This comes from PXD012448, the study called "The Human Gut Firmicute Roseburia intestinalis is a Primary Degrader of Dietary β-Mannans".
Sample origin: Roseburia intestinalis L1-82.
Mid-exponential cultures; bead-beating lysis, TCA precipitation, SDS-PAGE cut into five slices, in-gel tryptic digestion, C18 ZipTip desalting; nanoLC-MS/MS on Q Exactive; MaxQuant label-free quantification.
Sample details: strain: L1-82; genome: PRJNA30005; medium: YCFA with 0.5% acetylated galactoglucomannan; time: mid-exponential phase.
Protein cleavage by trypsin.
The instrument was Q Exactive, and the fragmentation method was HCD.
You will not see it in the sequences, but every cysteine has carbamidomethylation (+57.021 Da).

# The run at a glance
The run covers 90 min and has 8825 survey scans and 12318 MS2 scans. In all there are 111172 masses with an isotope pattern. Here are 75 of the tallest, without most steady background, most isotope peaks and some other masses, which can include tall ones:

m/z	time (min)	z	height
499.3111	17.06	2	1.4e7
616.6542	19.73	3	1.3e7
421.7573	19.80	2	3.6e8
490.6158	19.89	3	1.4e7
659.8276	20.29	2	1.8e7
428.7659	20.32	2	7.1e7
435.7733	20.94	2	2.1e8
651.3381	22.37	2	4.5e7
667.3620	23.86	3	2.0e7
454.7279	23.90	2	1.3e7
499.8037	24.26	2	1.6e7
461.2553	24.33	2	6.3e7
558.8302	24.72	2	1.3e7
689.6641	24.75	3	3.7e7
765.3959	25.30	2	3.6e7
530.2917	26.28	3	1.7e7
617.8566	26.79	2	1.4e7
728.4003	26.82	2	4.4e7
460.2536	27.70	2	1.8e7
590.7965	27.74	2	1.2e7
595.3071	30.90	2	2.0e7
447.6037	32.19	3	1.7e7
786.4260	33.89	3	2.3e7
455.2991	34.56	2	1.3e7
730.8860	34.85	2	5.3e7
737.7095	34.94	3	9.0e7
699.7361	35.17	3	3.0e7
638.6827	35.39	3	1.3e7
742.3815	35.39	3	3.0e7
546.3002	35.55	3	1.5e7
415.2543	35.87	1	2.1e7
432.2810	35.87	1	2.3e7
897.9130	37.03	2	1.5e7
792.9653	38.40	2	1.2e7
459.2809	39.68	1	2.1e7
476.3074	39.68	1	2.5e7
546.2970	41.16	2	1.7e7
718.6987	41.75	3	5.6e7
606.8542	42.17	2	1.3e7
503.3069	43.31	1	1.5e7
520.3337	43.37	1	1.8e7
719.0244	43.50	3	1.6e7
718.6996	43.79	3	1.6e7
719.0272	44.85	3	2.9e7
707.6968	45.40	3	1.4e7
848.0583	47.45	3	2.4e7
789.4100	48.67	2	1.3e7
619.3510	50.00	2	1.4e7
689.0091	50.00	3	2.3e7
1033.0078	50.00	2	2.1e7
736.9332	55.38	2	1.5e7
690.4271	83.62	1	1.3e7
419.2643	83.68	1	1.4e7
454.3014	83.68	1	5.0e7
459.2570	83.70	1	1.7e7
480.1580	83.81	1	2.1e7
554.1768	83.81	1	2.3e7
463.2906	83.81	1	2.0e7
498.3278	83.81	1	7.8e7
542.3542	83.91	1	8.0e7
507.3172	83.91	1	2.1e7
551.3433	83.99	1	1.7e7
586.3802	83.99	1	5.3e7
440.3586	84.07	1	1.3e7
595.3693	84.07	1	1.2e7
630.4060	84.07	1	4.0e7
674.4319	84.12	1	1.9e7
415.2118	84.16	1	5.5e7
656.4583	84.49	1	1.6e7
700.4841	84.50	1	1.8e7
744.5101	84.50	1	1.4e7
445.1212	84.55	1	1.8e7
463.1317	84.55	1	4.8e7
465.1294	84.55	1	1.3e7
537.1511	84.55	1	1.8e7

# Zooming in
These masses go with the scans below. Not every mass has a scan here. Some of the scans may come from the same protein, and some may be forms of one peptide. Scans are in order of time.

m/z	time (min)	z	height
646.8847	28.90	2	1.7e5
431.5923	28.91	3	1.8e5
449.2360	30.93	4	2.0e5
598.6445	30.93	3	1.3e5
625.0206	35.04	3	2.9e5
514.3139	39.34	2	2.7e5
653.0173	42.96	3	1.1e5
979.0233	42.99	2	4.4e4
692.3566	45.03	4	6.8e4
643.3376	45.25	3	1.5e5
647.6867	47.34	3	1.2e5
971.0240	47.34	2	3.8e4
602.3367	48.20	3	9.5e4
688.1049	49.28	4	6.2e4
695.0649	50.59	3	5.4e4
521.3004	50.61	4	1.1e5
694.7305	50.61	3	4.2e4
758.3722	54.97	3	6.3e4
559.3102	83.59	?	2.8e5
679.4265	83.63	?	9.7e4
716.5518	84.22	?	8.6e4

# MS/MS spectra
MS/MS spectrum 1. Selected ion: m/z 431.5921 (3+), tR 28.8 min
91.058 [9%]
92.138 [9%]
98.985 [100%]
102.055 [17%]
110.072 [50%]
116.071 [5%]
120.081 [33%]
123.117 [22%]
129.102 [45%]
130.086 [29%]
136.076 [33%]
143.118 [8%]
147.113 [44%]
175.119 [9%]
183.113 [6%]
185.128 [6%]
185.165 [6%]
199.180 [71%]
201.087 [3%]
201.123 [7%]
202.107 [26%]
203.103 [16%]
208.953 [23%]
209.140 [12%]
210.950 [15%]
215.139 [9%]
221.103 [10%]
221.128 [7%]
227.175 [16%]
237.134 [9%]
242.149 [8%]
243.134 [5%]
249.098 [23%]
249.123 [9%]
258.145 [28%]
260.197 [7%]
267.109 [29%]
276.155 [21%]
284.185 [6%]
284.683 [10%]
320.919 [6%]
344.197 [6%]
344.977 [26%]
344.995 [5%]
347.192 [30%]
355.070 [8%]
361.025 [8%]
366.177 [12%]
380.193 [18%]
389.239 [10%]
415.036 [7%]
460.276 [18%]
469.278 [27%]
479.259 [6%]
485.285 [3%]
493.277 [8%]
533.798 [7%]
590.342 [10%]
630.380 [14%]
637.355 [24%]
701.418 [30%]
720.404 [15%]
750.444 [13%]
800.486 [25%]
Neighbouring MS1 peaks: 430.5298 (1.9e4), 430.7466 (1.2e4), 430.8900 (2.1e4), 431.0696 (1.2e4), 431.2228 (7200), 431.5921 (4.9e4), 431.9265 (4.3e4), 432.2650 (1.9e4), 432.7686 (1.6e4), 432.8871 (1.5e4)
Annotated peaks:
- 199.180: a2
- 110.072: imm H
- 129.102: y1-H2O
- 147.113: y1
- 701.418: y7
- 347.192: y3
- 130.086: y1-NH3
- 258.145: y2-H2O
- 469.278: y9^2
- 800.486: y8
- 276.155: y2
- 380.193: int. LEH
- 460.276: y4
- 102.055: imm E
- 227.175: b2
- 720.404: b7
- 630.380: y6
- 366.177: int. EHV
- 590.342: y11^2
- 493.277: b4
- 242.149: int. AGL
- 533.798: y10^2
- 479.259: int. LEHV
Putative peptide: LLEHVAGLIAEK [0.99]
Protein: 2-C-methyl-D-erythritol 2,4-cyclodiphosphate synthase (ispF, C7G6V0)

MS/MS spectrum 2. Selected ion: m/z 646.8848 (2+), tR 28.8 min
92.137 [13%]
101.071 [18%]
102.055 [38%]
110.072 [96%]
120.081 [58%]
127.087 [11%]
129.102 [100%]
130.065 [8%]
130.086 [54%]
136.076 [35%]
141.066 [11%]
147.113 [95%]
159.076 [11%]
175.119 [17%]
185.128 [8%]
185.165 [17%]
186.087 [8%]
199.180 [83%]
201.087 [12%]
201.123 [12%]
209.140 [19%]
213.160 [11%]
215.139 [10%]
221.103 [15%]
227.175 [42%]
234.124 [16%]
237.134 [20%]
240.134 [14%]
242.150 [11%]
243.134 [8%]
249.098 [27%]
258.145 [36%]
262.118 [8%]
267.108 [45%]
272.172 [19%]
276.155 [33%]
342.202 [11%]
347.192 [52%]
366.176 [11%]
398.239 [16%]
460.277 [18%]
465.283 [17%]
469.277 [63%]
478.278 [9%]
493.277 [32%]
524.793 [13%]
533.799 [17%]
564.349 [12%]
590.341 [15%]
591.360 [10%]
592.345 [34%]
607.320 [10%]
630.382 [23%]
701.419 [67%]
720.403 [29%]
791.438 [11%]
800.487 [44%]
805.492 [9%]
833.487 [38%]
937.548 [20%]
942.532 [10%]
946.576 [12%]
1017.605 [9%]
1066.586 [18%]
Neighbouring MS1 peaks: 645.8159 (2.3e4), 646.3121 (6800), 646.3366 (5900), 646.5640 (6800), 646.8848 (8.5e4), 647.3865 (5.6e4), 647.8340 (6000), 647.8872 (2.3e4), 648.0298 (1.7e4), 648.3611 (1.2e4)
The same neutral mass as scan 1, in a different charge state and at about the same time. Shared peaks include scan 1's y3, y4, y6, y7, y8, y9^2, y10^2 and y11^2.
Annotated peaks:
- 129.102: y1-H2O
- 110.072: imm H
- 147.113: y1
- 199.180: a2
- 701.419: y7
- 469.277: y9^2
- 130.086: y1-NH3
- 347.192: y3
- 267.108: int. EH
- 800.487: y8
- 227.175: b2
- 833.487: b8
- 102.055: imm E
- 258.145: y2-H2O
- 592.345: b5
- 276.155: y2
- 493.277: b4
- 720.403: b7
- 249.098: int. EH-H2O
- 630.382: y6
- 937.548: y9
- 237.134: int. HV
- 209.140: int. HV-CO
- 1066.586: y10
- 460.277: y4
- 465.283: a4
- 533.799: y10^2
- 590.341: y11^2
- 524.793: y10-H2O^2
- 564.349: a5
- 946.576: b9
- 201.087: int. AE
- 242.150: int. AGL
- 366.176: int. EHV
- 215.139: int. LE-CO
- 805.492: a8
- 1017.605: b10
- 185.128: int. IA
- 243.134: int. LE
Putative peptide: LLEHVAGLIAEK [0.99]
Protein: 2-C-methyl-D-erythritol 2,4-cyclodiphosphate synthase (ispF, C7G6V0)

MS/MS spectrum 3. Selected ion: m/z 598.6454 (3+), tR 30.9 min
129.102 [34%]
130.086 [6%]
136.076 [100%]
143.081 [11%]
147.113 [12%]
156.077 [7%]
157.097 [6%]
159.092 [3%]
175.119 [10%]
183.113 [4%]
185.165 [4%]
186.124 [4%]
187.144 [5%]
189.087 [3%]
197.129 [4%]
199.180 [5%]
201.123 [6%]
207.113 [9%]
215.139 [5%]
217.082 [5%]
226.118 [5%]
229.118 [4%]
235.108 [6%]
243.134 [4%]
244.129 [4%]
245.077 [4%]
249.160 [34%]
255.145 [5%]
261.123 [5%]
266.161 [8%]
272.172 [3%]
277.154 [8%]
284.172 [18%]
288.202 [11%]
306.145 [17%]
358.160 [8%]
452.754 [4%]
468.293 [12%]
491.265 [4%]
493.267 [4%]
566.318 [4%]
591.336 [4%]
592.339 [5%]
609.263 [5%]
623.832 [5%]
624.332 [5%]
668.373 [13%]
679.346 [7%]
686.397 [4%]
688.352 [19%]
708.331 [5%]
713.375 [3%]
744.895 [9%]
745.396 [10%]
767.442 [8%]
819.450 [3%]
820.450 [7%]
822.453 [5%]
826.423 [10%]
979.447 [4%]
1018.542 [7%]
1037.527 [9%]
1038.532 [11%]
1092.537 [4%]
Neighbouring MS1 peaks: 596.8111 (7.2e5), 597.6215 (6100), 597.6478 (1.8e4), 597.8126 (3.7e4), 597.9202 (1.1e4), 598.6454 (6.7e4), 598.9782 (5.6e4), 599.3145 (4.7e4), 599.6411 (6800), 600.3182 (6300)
Annotated peaks:
- 136.076: imm Y
- 249.160: int. YI-CO
- 129.102: y1-H2O
- 688.352: y12^2
- 284.172: y2
- 306.145: b3
- 668.373: y6
- 147.113: y1
- 468.293: y4
- 143.081: b2
- 745.396: y13^2 13C
- 826.423: y14^2
- 744.895: y13^2
- 207.113: int. AY-CO
- 277.154: int. YI
- 767.442: y7
- 266.161: y2-H2O
- 358.160: int. IED
- 679.346: y12-H2O^2
- 1018.542: y9
- 201.123: int. DI-CO
- 235.108: int. AY
- 130.086: y1-NH3
- 215.139: int. IE-CO
- 217.082: int. ED-CO
- 624.332: y11^2 13C
- 623.832: y11^2
- 229.118: int. DI
- 243.134: int. IE
- 566.318: y10^2
- 245.077: int. ED
- 452.754: y8^2
Putative peptide: AAYIEDINHVAEALHK [0.99]
Protein: Histidine triad domain protein (RIL182_00960, C7G666)

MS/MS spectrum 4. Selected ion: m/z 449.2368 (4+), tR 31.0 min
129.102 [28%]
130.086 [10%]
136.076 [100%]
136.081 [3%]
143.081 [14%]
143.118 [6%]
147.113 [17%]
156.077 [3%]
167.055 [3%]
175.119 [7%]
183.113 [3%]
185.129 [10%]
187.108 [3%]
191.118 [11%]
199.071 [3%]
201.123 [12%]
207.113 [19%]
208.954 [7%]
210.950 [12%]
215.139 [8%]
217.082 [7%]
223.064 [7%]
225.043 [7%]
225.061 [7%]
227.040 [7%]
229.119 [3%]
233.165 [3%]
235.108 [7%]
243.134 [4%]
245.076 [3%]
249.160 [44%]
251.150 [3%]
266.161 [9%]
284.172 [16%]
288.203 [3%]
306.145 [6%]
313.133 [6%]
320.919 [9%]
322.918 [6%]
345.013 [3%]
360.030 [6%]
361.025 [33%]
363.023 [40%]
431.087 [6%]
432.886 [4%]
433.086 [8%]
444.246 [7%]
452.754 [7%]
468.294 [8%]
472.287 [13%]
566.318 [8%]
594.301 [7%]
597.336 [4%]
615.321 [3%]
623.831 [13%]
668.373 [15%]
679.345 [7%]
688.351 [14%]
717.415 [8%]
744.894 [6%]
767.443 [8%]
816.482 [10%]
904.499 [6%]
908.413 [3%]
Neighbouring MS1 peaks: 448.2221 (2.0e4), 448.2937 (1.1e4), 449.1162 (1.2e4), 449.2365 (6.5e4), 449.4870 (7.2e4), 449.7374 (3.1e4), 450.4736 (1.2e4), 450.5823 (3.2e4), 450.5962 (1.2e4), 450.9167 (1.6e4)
Same neutral mass as scan 3, at another charge and at about the same time. The peaks in common include that scan's y4, y6, y7, y8^2, y10^2, y11^2, y12^2 and y13^2.
Annotated peaks:
- 136.076: imm Y
- 129.102: y1-H2O
- 147.113: y1
- 284.172: y2
- 668.373: y6
- 143.081: b2
- 688.351: y12^2
- 623.831: y11^2
- 130.086: y1-NH3
- 266.161: y2-H2O
- 767.443: y7
- 468.294: y4
- 566.318: y10^2
- 452.754: y8^2
- 679.345: y12-H2O^2
- 904.499: y8
- 744.894: y13^2
- 306.145: b3
- 597.336: y5
- 615.321: y11-NH3^2
Putative peptide: AAYIEDINHVAEALHK [0.99]
Protein: Histidine triad domain protein (RIL182_00960, C7G666)

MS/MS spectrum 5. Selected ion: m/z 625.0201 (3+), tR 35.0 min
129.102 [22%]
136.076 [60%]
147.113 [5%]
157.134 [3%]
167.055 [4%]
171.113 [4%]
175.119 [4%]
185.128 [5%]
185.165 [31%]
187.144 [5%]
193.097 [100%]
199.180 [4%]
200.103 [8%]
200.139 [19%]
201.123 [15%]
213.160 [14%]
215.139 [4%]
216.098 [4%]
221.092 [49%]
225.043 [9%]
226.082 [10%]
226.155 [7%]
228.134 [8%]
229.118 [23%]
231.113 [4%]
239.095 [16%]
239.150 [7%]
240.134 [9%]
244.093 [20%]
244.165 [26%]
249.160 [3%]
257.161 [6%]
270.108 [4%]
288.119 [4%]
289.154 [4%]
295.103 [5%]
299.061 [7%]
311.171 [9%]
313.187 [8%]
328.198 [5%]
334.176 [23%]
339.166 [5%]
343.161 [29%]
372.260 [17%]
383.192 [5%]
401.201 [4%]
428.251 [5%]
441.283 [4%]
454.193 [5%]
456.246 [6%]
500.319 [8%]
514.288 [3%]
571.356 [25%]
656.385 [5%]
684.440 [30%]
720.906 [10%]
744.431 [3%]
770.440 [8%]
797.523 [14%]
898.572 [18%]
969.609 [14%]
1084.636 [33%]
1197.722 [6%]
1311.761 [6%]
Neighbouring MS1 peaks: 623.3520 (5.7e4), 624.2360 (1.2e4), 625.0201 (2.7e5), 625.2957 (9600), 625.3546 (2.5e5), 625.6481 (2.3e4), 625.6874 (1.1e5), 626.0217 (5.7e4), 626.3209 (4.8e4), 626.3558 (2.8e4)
Annotated peaks:
- 193.097: a2
- 136.076: imm Y
- 221.092: b2
- 1084.636: y10
- 185.165: int. IV-CO
- 684.440: y6
- 343.161: int. VEN
- 244.165: y2
- 571.356: y5
- 334.176: b3
- 229.118: int. VE
- 129.102: y1-H2O
- 244.093: int. EN
- 200.139: int. NI-CO
- 898.572: y8
- 372.260: y3
- 201.123: int. VE-CO
- 213.160: int. IV
- 969.609: y9
- 797.523: y7
- 226.082: int. EN-H2O
- 720.906: y13^2
- 228.134: int. NI
- 500.319: y4
- 313.187: int. IAQ
- 200.103: int. AQ
- 770.440: y14^2
- 226.155: y2-H2O
- 1197.722: y11
- 456.246: int. IVEN
- 257.161: int. QK
- 1311.761: y12
- 656.385: y12^2
- 185.128: int. IA
- 328.198: int. AQK
- 147.113: y1
- 187.144: int. TI-CO
- 401.201: int. IDAT
- 441.283: int. IAQK
- 270.108: int. DAT-H2O
- 216.098: int. EN-CO
- 215.139: int. TI
- 288.119: int. DAT
- 157.134: int. IA-CO
Putative peptide: GYIVENIDATIIAQKPK [0.99]
Protein: 2-C-methyl-D-erythritol 2,4-cyclodiphosphate synthase (ispF, C7G6V0)

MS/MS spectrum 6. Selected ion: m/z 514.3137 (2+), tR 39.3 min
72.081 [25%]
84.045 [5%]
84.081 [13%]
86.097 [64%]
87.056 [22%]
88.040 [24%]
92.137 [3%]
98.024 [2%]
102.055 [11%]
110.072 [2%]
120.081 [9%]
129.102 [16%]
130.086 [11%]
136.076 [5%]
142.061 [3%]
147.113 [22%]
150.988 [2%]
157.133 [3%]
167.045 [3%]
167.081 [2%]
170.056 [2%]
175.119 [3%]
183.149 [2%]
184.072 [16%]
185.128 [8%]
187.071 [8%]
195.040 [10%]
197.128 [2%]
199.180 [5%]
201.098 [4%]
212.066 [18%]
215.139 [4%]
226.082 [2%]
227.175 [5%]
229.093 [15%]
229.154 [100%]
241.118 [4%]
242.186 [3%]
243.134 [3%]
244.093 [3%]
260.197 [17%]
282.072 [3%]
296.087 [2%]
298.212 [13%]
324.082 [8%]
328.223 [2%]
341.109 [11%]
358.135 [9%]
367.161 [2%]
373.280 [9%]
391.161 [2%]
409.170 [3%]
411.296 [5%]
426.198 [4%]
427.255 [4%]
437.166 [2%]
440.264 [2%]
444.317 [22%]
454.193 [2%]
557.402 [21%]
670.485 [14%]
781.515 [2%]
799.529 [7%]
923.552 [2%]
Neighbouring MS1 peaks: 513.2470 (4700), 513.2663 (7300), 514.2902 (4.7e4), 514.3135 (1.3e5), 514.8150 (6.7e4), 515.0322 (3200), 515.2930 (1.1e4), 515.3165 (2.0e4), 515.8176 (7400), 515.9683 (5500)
Annotated peaks:
- 86.097: imm L/I
- 87.056: a1
- 147.113: y1
- 444.317: y4
- 557.402: y5
- 212.066: b2-NH3
- 260.197: y2
- 129.102: y1-H2O
- 229.093: b2
- 670.485: y6
- 298.212: int. LIA
- 84.081: imm K-NH3
- 341.109: b3-NH3
- 130.086: y1-NH3
- 102.055: imm E
- 358.135: b3
- 373.280: y3
- 185.128: int. IA
- 799.529: y7
- 411.296: int. LIAL
- 199.180: int. LI-CO
- 84.045: imm E-H2O
- 227.175: int. LI
- 427.255: int. ELIA
- 201.098: a2
- 215.139: int. EL-CO
- 244.093: int. NE
- 243.134: int. EL
- 157.133: int. IA-CO
- 242.186: y2-H2O
- 781.515: y7-H2O
- 454.193: b4-NH3
- 226.082: int. NE-H2O
Putative peptide: NNELIALLK [0.99]
Protein: Acetolactate synthase small subunit (ilvH_2, A0A173V7T9)

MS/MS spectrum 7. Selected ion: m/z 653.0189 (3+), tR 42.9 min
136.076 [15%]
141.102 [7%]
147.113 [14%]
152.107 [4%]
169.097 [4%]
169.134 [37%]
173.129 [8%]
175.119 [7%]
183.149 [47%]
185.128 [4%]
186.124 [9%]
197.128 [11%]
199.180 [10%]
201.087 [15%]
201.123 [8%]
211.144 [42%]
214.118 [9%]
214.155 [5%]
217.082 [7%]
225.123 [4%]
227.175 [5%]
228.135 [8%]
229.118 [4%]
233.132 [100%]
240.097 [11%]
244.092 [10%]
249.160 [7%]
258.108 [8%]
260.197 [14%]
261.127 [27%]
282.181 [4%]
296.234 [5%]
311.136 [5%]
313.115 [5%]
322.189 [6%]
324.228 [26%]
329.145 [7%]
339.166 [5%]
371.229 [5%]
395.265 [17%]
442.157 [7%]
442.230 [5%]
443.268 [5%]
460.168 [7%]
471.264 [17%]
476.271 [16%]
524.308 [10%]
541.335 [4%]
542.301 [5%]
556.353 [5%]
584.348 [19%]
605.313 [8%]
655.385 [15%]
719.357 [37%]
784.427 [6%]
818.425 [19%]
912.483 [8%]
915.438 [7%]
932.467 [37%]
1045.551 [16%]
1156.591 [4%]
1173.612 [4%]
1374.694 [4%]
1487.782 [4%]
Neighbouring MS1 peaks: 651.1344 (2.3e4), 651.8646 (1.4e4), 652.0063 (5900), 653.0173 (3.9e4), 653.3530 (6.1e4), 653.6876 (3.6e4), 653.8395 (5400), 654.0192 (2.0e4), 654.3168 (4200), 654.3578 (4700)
Annotated peaks:
- 233.132: a2
- 183.149: int. IP-CO
- 211.144: int. IP
- 719.357: y6
- 932.467: y8
- 261.127: b2
- 324.228: int. IPI
- 584.348: b5
- 818.425: y7
- 471.264: b4
- 395.265: int. PIIA
- 476.271: y4
- 1045.551: y9
- 201.087: int. AE
- 655.385: b6
- 260.197: y2
- 147.113: y1
- 197.128: b2-CH4SO
- 240.097: int. EQ-H2O
- 524.308: int. PIIAE
- 199.180: int. II-CO
- 244.092: int. NE
- 186.124: int. NV-CO
- 214.118: int. NV
- 912.483: b8
- 228.135: int. LN
- 605.313: y5
- 258.108: int. EQ
- 460.168: int. NESE
- 329.145: int. AEQ
- 217.082: int. ES
- 915.438: y8-NH3
- 784.427: b7
- 371.229: y3-H2O
- 442.230: int. IAEQ
- 227.175: int. II
- 556.353: a5
- 443.268: a4
- 311.136: int. AEQ-H2O
- 1173.612: y10
- 1156.591: y10-NH3
- 185.128: int. IA
Putative peptide: M(ox)IPIIAEQLNVNESEIK [0.99]
Protein: Acyl carrier protein (acpP, C7G5L3)

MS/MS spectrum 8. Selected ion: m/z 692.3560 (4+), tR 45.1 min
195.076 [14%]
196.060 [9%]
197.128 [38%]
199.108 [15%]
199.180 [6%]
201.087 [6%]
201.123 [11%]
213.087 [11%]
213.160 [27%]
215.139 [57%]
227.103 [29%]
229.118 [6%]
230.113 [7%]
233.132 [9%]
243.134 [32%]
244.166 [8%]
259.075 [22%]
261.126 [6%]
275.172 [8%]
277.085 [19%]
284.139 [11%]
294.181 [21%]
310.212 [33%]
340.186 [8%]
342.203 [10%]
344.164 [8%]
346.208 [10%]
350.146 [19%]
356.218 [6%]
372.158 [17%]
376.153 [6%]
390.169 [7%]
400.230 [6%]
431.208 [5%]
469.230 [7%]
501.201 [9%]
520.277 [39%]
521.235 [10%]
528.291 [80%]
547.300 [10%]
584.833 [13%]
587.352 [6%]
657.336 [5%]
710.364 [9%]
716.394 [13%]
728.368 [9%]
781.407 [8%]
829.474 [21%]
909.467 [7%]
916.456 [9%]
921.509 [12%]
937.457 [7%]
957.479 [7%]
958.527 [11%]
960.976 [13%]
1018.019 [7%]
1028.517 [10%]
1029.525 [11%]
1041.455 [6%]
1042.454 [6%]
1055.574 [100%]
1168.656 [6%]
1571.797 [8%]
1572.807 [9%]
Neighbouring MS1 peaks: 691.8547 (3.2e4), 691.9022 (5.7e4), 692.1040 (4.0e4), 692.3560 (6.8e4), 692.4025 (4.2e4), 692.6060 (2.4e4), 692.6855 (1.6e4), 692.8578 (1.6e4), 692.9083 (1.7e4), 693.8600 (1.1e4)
Annotated peaks:
- 520.277: y4
- 213.160: b2
- 294.181: y2
- 960.976: y16^2
- 1029.525: y9 13C
- 342.203: b3
- 1028.517: y9
- 1572.807: y13 13C
- 710.364: y6-H2O
- 728.368: y6
- 1571.797: y13
- 957.479: y8
- 657.336: y5
Putative peptide: IVEM(ox)IEIPDHPWFLATQAHPEFK isolated at M+2 [0.99]
Protein: CTP synthase (pyrG, A0AAQ2U9P7)

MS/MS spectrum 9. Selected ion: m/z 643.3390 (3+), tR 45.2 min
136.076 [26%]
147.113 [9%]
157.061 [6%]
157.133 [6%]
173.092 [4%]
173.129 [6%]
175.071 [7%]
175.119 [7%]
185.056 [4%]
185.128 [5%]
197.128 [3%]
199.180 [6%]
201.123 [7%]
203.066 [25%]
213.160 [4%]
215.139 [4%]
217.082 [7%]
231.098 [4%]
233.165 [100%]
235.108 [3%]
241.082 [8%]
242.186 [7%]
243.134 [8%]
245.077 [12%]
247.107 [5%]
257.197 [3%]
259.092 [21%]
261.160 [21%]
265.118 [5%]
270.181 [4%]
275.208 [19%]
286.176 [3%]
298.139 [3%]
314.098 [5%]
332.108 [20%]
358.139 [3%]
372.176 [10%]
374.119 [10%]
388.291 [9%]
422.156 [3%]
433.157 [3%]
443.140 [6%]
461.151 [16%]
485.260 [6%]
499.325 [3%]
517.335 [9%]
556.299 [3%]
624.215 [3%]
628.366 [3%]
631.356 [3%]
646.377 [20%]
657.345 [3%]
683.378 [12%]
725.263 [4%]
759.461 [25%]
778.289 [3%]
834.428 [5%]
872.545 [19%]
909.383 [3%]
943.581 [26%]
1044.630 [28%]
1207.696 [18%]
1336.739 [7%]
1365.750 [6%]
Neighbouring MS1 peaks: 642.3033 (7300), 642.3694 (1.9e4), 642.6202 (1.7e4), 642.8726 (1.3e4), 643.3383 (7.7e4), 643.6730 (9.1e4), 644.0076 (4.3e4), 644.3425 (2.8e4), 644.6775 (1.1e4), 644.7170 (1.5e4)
Annotated peaks:
- 233.165: a2
- 1044.630: y9
- 943.581: y8
- 136.076: imm Y
- 203.066: int. SD
- 759.461: y6
- 259.092: int. EE
- 261.160: b2
- 646.377: y5
- 332.108: int. SDE
- 872.545: y7
- 275.208: y2
- 1207.696: y10
- 461.151: int. SDEE
- 245.077: int. DE
- 372.176: int. IEE
- 374.119: int. DEE
- 147.113: y1
- 388.291: y3
- 517.335: y4
- 243.134: int. IE
- 241.082: int. EE-H2O
- 201.123: int. LS
- 242.186: int. IK
- 175.071: int. SD-CO
- 1336.739: y11
- 217.082: int. DE-CO
- 157.133: int. AL-CO
- 173.129: int. LS-CO
- 485.260: int. LIEE
- 185.128: int. AL
- 247.107: int. YT-H2O
- 834.428: y14^2
- 314.098: int. SDE-H2O
- 265.118: int. YT
- 215.139: int. IE-CO
- 173.092: int. TA
- 185.056: int. SD-H2O
- 231.098: int. EE-CO
- 422.156: int. EEY
- 499.325: y4-H2O
- 628.366: y5-H2O
- 286.176: int. TAL
- 257.197: y2-H2O
Putative peptide: FLSDEEYTALIEEIKK [0.99]
Protein: Histidine triad domain protein (RIL182_00960, C7G666)

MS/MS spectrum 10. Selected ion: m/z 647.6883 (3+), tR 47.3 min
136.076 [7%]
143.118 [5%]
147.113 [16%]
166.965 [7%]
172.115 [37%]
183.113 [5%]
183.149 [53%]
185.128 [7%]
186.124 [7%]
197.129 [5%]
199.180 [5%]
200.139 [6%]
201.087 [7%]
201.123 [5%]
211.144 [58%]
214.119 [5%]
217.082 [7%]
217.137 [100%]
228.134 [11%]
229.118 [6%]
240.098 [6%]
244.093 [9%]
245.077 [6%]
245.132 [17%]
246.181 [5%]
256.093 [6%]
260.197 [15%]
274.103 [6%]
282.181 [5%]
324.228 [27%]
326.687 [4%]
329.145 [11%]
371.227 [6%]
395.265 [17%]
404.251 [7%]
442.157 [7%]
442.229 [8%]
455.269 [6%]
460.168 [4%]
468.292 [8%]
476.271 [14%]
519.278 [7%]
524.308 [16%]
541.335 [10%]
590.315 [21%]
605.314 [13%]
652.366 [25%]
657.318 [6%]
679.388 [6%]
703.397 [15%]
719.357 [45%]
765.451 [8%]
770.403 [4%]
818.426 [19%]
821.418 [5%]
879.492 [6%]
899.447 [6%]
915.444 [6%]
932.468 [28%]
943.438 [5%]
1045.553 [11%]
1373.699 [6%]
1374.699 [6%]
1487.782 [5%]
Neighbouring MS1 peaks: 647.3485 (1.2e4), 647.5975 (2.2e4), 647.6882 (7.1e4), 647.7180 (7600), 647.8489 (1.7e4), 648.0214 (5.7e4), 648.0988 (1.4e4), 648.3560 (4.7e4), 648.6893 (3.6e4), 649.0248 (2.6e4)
Compared with scan 7, the neutral mass is about 15.99 Da lighter. The peaks in common include scan 7's y1, y2, y4, y5, y6, y7, y8 and y9. Shifted by that mass: scan 7's b2 to 245.132, b4 to 455.269.
Annotated peaks:
- 217.137: a2
- 719.357: y6
- 932.468: y8
- 324.228: int. IPI
- 652.366: int. PIIAEQ
- 818.426: y7
- 395.265: int. PIIA
- 245.132: b2
- 147.113: y1
- 524.308: int. PIIAE
- 260.197: y2
- 476.271: y4
- 605.314: y5
- 329.145: int. AEQ
- 1045.553: y9
- 442.229: int. IAEQ
- 1374.699: y12 13C
- 1373.699: y12
- 915.444: y8-NH3
- 371.227: y3-H2O
- 455.269: b4
- 460.168: int. NESE
Putative peptide: MIPIIAEQLNVNESEIK [0.99]
Protein: Acyl carrier protein (acpP, C7G5L3)

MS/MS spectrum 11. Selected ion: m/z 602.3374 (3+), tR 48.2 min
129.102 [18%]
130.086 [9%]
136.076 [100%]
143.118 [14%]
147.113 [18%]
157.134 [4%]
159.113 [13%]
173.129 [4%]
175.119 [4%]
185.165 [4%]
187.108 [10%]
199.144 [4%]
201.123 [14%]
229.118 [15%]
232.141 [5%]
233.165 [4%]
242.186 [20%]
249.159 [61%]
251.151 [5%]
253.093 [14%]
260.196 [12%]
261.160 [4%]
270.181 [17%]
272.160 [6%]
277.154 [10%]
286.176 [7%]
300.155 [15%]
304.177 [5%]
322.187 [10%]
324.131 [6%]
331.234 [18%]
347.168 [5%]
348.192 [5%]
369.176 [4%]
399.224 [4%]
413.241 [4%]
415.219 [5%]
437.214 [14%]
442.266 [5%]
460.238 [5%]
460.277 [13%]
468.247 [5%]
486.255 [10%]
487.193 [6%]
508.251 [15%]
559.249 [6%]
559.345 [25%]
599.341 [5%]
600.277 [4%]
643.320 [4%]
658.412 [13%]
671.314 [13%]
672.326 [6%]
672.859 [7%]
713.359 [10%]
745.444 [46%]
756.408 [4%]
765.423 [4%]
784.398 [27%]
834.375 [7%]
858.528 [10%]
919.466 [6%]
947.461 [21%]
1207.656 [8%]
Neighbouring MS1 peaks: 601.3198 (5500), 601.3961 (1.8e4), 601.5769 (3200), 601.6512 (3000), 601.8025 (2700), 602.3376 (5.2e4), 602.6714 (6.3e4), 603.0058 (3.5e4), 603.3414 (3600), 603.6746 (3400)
Annotated peaks:
- 136.076: imm Y
- 249.159: a2
- 745.444: y7
- 784.398: b7
- 559.345: y5
- 947.461: b8
- 242.186: y2-H2O
- 331.234: y3
- 147.113: y1
- 129.102: y1-H2O
- 300.155: int. VEA
- 229.118: int. VE
- 253.093: int. HD
- 437.214: int. ALHD
- 201.123: int. IS
- 159.113: int. SV-CO
- 460.277: y4
- 658.412: y6
- 260.196: y2
- 187.108: int. SV
- 858.528: y8
- 322.187: int. ALH
- 277.154: b2
- 713.359: b6
- 130.086: y1-NH3
- 1207.656: y11
- 672.859: y12^2
- 286.176: int. SVV
- 487.193: int. HDAY
- 324.131: int. HDA
- 919.466: a8
- 415.219: int. SVVE
- 442.266: y4-H2O
- 251.151: int. LH
- 348.192: b3
- 413.241: int. VEAL
- 173.129: int. IS-CO
- 756.408: y14-NH3^2
- 399.224: int. VVEA
- 199.144: int. VV
Putative peptide: YIALHDAYISVVEALK [0.99]
Protein: CTP synthase (pyrG, A0AAQ2U9P7)

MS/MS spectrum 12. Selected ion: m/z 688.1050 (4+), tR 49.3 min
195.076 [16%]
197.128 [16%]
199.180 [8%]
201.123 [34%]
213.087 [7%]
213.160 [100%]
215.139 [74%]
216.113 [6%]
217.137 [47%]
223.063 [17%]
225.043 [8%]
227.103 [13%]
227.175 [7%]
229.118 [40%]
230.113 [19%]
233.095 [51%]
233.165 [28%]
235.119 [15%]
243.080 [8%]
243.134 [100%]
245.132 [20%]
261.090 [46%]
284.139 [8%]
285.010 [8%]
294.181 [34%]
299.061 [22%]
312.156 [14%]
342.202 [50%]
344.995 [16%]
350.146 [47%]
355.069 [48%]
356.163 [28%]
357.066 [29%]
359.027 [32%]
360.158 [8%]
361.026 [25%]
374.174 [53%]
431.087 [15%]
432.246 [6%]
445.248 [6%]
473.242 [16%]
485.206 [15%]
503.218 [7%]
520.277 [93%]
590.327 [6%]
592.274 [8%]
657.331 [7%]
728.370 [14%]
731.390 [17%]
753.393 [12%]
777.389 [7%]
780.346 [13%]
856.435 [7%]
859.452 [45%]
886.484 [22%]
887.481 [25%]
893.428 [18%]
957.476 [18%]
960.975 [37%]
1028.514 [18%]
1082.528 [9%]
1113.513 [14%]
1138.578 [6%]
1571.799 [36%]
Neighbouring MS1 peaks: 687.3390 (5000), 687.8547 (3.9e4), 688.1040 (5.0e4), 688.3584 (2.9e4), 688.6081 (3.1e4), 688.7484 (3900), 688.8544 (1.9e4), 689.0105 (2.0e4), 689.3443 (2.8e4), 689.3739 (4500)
Annotated peaks:
- 213.160: b2
- 520.277: y4
- 374.174: int. EMI
- 342.202: b3
- 350.146: int. PDH
- 960.975: y16^2
- 1571.799: y13
- 294.181: y2
- 356.163: int. EMI-H2O
- 1028.514: y9
- 957.476: y8
- 473.242: b4
- 728.370: y6
- 780.346: int. PDHPWF
- 360.158: int. VEM
- 657.331: y5
- 856.435: y7
- 503.218: int. EMIE
- 1138.578: y19^2
- 445.248: a4
Putative peptide: IVEMIEIPDHPWFLATQAHPEFK isolated at M+1 [0.99]
Protein: CTP synthase (pyrG, A0AAQ2U9P7)

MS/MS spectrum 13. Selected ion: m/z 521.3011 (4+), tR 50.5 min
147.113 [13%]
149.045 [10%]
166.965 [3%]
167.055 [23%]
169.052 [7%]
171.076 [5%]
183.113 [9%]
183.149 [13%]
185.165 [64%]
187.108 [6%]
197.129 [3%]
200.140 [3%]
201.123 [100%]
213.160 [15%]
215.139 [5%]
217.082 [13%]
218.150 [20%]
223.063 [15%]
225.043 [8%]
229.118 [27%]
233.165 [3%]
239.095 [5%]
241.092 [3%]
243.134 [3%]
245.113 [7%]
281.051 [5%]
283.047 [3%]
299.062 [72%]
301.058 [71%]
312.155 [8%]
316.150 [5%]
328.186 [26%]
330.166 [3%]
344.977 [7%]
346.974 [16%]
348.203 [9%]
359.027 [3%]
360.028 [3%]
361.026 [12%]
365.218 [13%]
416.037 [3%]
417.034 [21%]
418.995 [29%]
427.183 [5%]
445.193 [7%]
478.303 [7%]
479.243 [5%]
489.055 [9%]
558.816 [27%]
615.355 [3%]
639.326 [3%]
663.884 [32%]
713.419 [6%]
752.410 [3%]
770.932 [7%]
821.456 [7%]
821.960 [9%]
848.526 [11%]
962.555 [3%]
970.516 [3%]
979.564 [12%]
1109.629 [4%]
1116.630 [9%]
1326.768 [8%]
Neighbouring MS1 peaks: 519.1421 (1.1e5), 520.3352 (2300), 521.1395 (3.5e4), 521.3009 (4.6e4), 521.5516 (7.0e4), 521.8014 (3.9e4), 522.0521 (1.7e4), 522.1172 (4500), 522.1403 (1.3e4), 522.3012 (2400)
Annotated peaks:
- 201.123: y2-NH3
- 185.165: a2
- 663.884: y11^2
- 229.118: int. ID
- 558.816: y9^2
- 328.186: b3
- 218.150: y2
- 213.160: b2
- 147.113: y1
- 365.218: y3
- 217.082: int. TD
- 979.564: y8
- 848.526: y7
- 1116.630: y9
- 183.113: y3^2
- 348.203: int. PIH
- 821.960: y14^2 13C
- 312.155: int. DVP
- 1326.768: y11
- 445.193: int. DLTD
- 478.303: y4
- 821.456: y14^2
- 770.932: y13^2
- 713.419: y12^2
- 215.139: int. LT
- 479.243: int. PIHM
- 316.150: int. TDV
- 330.166: int. DLT
- 615.355: y10^2
- 200.140: y2-H2O
- 197.129: int. VP
- 243.134: int. EI
Putative peptide: VIDLTDVPIHMKEILFAK [0.99]
Protein: Acetolactate synthase small subunit (ilvH_2, A0A173V7T9)

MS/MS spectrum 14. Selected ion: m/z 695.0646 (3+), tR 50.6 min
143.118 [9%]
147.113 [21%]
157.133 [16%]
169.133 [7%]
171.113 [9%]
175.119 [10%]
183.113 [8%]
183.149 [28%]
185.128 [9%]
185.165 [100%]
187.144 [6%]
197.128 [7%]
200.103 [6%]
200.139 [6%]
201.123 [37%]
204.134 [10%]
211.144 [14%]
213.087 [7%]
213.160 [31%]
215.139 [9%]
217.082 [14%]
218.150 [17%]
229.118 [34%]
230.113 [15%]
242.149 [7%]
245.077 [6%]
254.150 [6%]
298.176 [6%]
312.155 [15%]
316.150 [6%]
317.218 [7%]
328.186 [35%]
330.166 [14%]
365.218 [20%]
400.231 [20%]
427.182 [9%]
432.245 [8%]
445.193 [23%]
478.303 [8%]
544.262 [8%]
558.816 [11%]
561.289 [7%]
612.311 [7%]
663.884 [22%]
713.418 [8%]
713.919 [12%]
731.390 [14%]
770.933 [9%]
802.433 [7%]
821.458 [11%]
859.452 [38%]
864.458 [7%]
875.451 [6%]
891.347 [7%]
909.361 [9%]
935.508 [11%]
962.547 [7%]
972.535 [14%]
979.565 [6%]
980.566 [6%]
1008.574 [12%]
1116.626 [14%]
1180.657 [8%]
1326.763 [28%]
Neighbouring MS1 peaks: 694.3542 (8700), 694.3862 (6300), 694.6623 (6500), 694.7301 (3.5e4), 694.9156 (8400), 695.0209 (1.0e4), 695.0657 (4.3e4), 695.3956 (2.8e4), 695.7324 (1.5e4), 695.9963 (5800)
Annotated peaks:
- 185.165: a2
- 201.123: y2-NH3
- 328.186: b3
- 229.118: int. ID
- 213.160: b2
- 1326.763: y11
- 183.149: int. PI-CO
- 445.193: int. DLTD
- 663.884: y11^2
- 147.113: y1
- 365.218: y3
- 218.150: y2
- 312.155: int. DVP
- 330.166: int. DLT
- 1116.626: y9
- 217.082: int. TD
- 211.144: int. PI
- 713.919: y12^2 13C
- 821.458: y14^2
- 935.508: y16^2
- 558.816: y9^2
- 770.933: y13^2
- 215.139: int. LT
- 183.113: y3^2
- 713.418: y12^2
- 478.303: y4
- 962.547: y8-NH3
- 169.133: int. VP-CO
- 197.128: int. VP
- 980.566: y8 13C
- 187.144: int. LT-CO
- 200.139: y2-H2O
- 979.565: y8
- 316.150: int. TDV
Putative peptide: VIDLTDVPIHMKEILFAK isolated at M+1 [0.99]
Protein: Acetolactate synthase small subunit (ilvH_2, A0A173V7T9)

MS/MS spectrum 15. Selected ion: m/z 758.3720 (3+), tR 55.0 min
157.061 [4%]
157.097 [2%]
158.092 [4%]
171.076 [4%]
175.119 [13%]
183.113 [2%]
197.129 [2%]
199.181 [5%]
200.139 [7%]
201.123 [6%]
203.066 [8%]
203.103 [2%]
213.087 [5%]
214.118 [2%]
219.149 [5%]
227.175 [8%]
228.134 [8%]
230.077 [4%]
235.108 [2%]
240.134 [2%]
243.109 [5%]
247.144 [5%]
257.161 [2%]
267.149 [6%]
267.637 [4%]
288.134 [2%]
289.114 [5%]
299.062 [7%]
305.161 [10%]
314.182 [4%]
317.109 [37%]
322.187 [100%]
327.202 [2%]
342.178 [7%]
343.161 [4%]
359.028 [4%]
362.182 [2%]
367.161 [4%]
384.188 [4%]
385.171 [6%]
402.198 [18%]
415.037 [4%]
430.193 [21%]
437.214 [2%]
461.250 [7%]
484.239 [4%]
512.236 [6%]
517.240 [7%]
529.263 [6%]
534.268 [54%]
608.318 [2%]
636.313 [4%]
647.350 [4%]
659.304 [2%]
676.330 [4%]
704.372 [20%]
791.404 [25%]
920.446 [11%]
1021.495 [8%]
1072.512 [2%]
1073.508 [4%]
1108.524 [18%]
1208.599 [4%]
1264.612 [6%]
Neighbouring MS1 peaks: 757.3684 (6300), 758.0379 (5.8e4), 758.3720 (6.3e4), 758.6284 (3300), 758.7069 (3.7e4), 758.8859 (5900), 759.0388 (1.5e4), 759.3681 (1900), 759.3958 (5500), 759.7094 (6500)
Annotated peaks:
- 322.187: y2
- 534.268: y4
- 317.109: b3
- 791.404: y7
- 430.193: b4
- 704.372: y6
- 1108.524: y10
- 402.198: a4
- 175.119: y1
- 920.446: y8
- 305.161: y2-NH3
- 1021.495: y9
- 228.134: int. NI
- 203.066: b2
- 517.240: y4-NH3
- 200.139: int. NI-CO
- 1264.612: y12
- 529.263: b5
- 512.236: b5-NH3
- 247.144: int. VF
- 289.114: a3
- 213.087: int. PD
- 243.109: int. GGAG
- 219.149: int. VF-CO
- 230.077: int. DN
- 647.350: y5
- 267.637: y4^2
- 676.330: b6
- 158.092: y1-NH3
- 343.161: int. DNI
- 437.214: y3
- 327.202: int. NIV
- 659.304: b6-NH3
- 157.097: int. GV
Putative peptide: SDNIVFFGGAGVSTESGIPDFR isolated at M+1 [0.99]
Protein: NAD-dependent protein deacetylase (cobB, C7G9A6)

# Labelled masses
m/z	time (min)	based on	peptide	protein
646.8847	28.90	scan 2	LLEHVAGLIAEK	ispF
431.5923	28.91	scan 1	LLEHVAGLIAEK	ispF
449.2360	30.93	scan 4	AAYIEDINHVAEALHK	Histidine triad domain protein (C7G666)
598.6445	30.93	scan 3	AAYIEDINHVAEALHK	Histidine triad domain protein (C7G666)
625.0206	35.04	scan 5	GYIVENIDATIIAQKPK	ispF
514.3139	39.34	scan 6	NNELIALLK	Acetolactate synthase small subunit (A0A173V7T9)
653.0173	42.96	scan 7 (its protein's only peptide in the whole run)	M(ox)IPIIAEQLNVNESEIK	acpP (rests on one peptide)
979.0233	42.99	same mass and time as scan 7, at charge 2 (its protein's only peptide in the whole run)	M(ox)IPIIAEQLNVNESEIK	acpP (rests on one peptide)
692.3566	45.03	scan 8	IVEM(ox)IEIPDHPWFLATQAHPEFK isolated at M+2	pyrG
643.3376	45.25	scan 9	FLSDEEYTALIEEIKK	Histidine triad domain protein (C7G666)
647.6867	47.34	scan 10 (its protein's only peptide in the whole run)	MIPIIAEQLNVNESEIK	acpP (rests on one peptide)
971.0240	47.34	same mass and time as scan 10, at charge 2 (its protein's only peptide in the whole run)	MIPIIAEQLNVNESEIK	acpP (rests on one peptide)
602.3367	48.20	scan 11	YIALHDAYISVVEALK	pyrG
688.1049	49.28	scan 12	IVEMIEIPDHPWFLATQAHPEFK isolated at M+1	pyrG
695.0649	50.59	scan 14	VIDLTDVPIHMKEILFAK isolated at M+1	Acetolactate synthase small subunit (A0A173V7T9)
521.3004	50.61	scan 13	VIDLTDVPIHMKEILFAK	Acetolactate synthase small subunit (A0A173V7T9)
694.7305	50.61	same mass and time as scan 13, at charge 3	VIDLTDVPIHMKEILFAK	Acetolactate synthase small subunit (A0A173V7T9)
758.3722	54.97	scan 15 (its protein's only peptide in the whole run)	SDNIVFFGGAGVSTESGIPDFR isolated at M+1	cobB (rests on one peptide)
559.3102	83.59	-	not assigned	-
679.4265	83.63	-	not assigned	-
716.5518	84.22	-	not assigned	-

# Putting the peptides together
- Scans 1, 2 and 5: 2 peptides of 2-C-methyl-D-erythritol 2,4-cyclodiphosphate synthase (ispF, C7G6V0). These scans cover residues 76-104 of its 181 residues.
- Scans 3, 4 and 9: 2 peptides of Histidine triad domain protein (RIL182_00960, C7G666). These scans cover residues 61-76 and 121-136 of its 138 residues.
- Scans 6, 13 and 14: 2 peptides of Acetolactate synthase small subunit (ilvH_2, A0A173V7T9). These scans cover residues 74-91 and 133-141 of its 165 residues.
- Scans 8, 11 and 12: 2 peptides of CTP synthase (pyrG, A0AAQ2U9P7). These scans cover residues 300-315 and 490-512 of its 535 residues.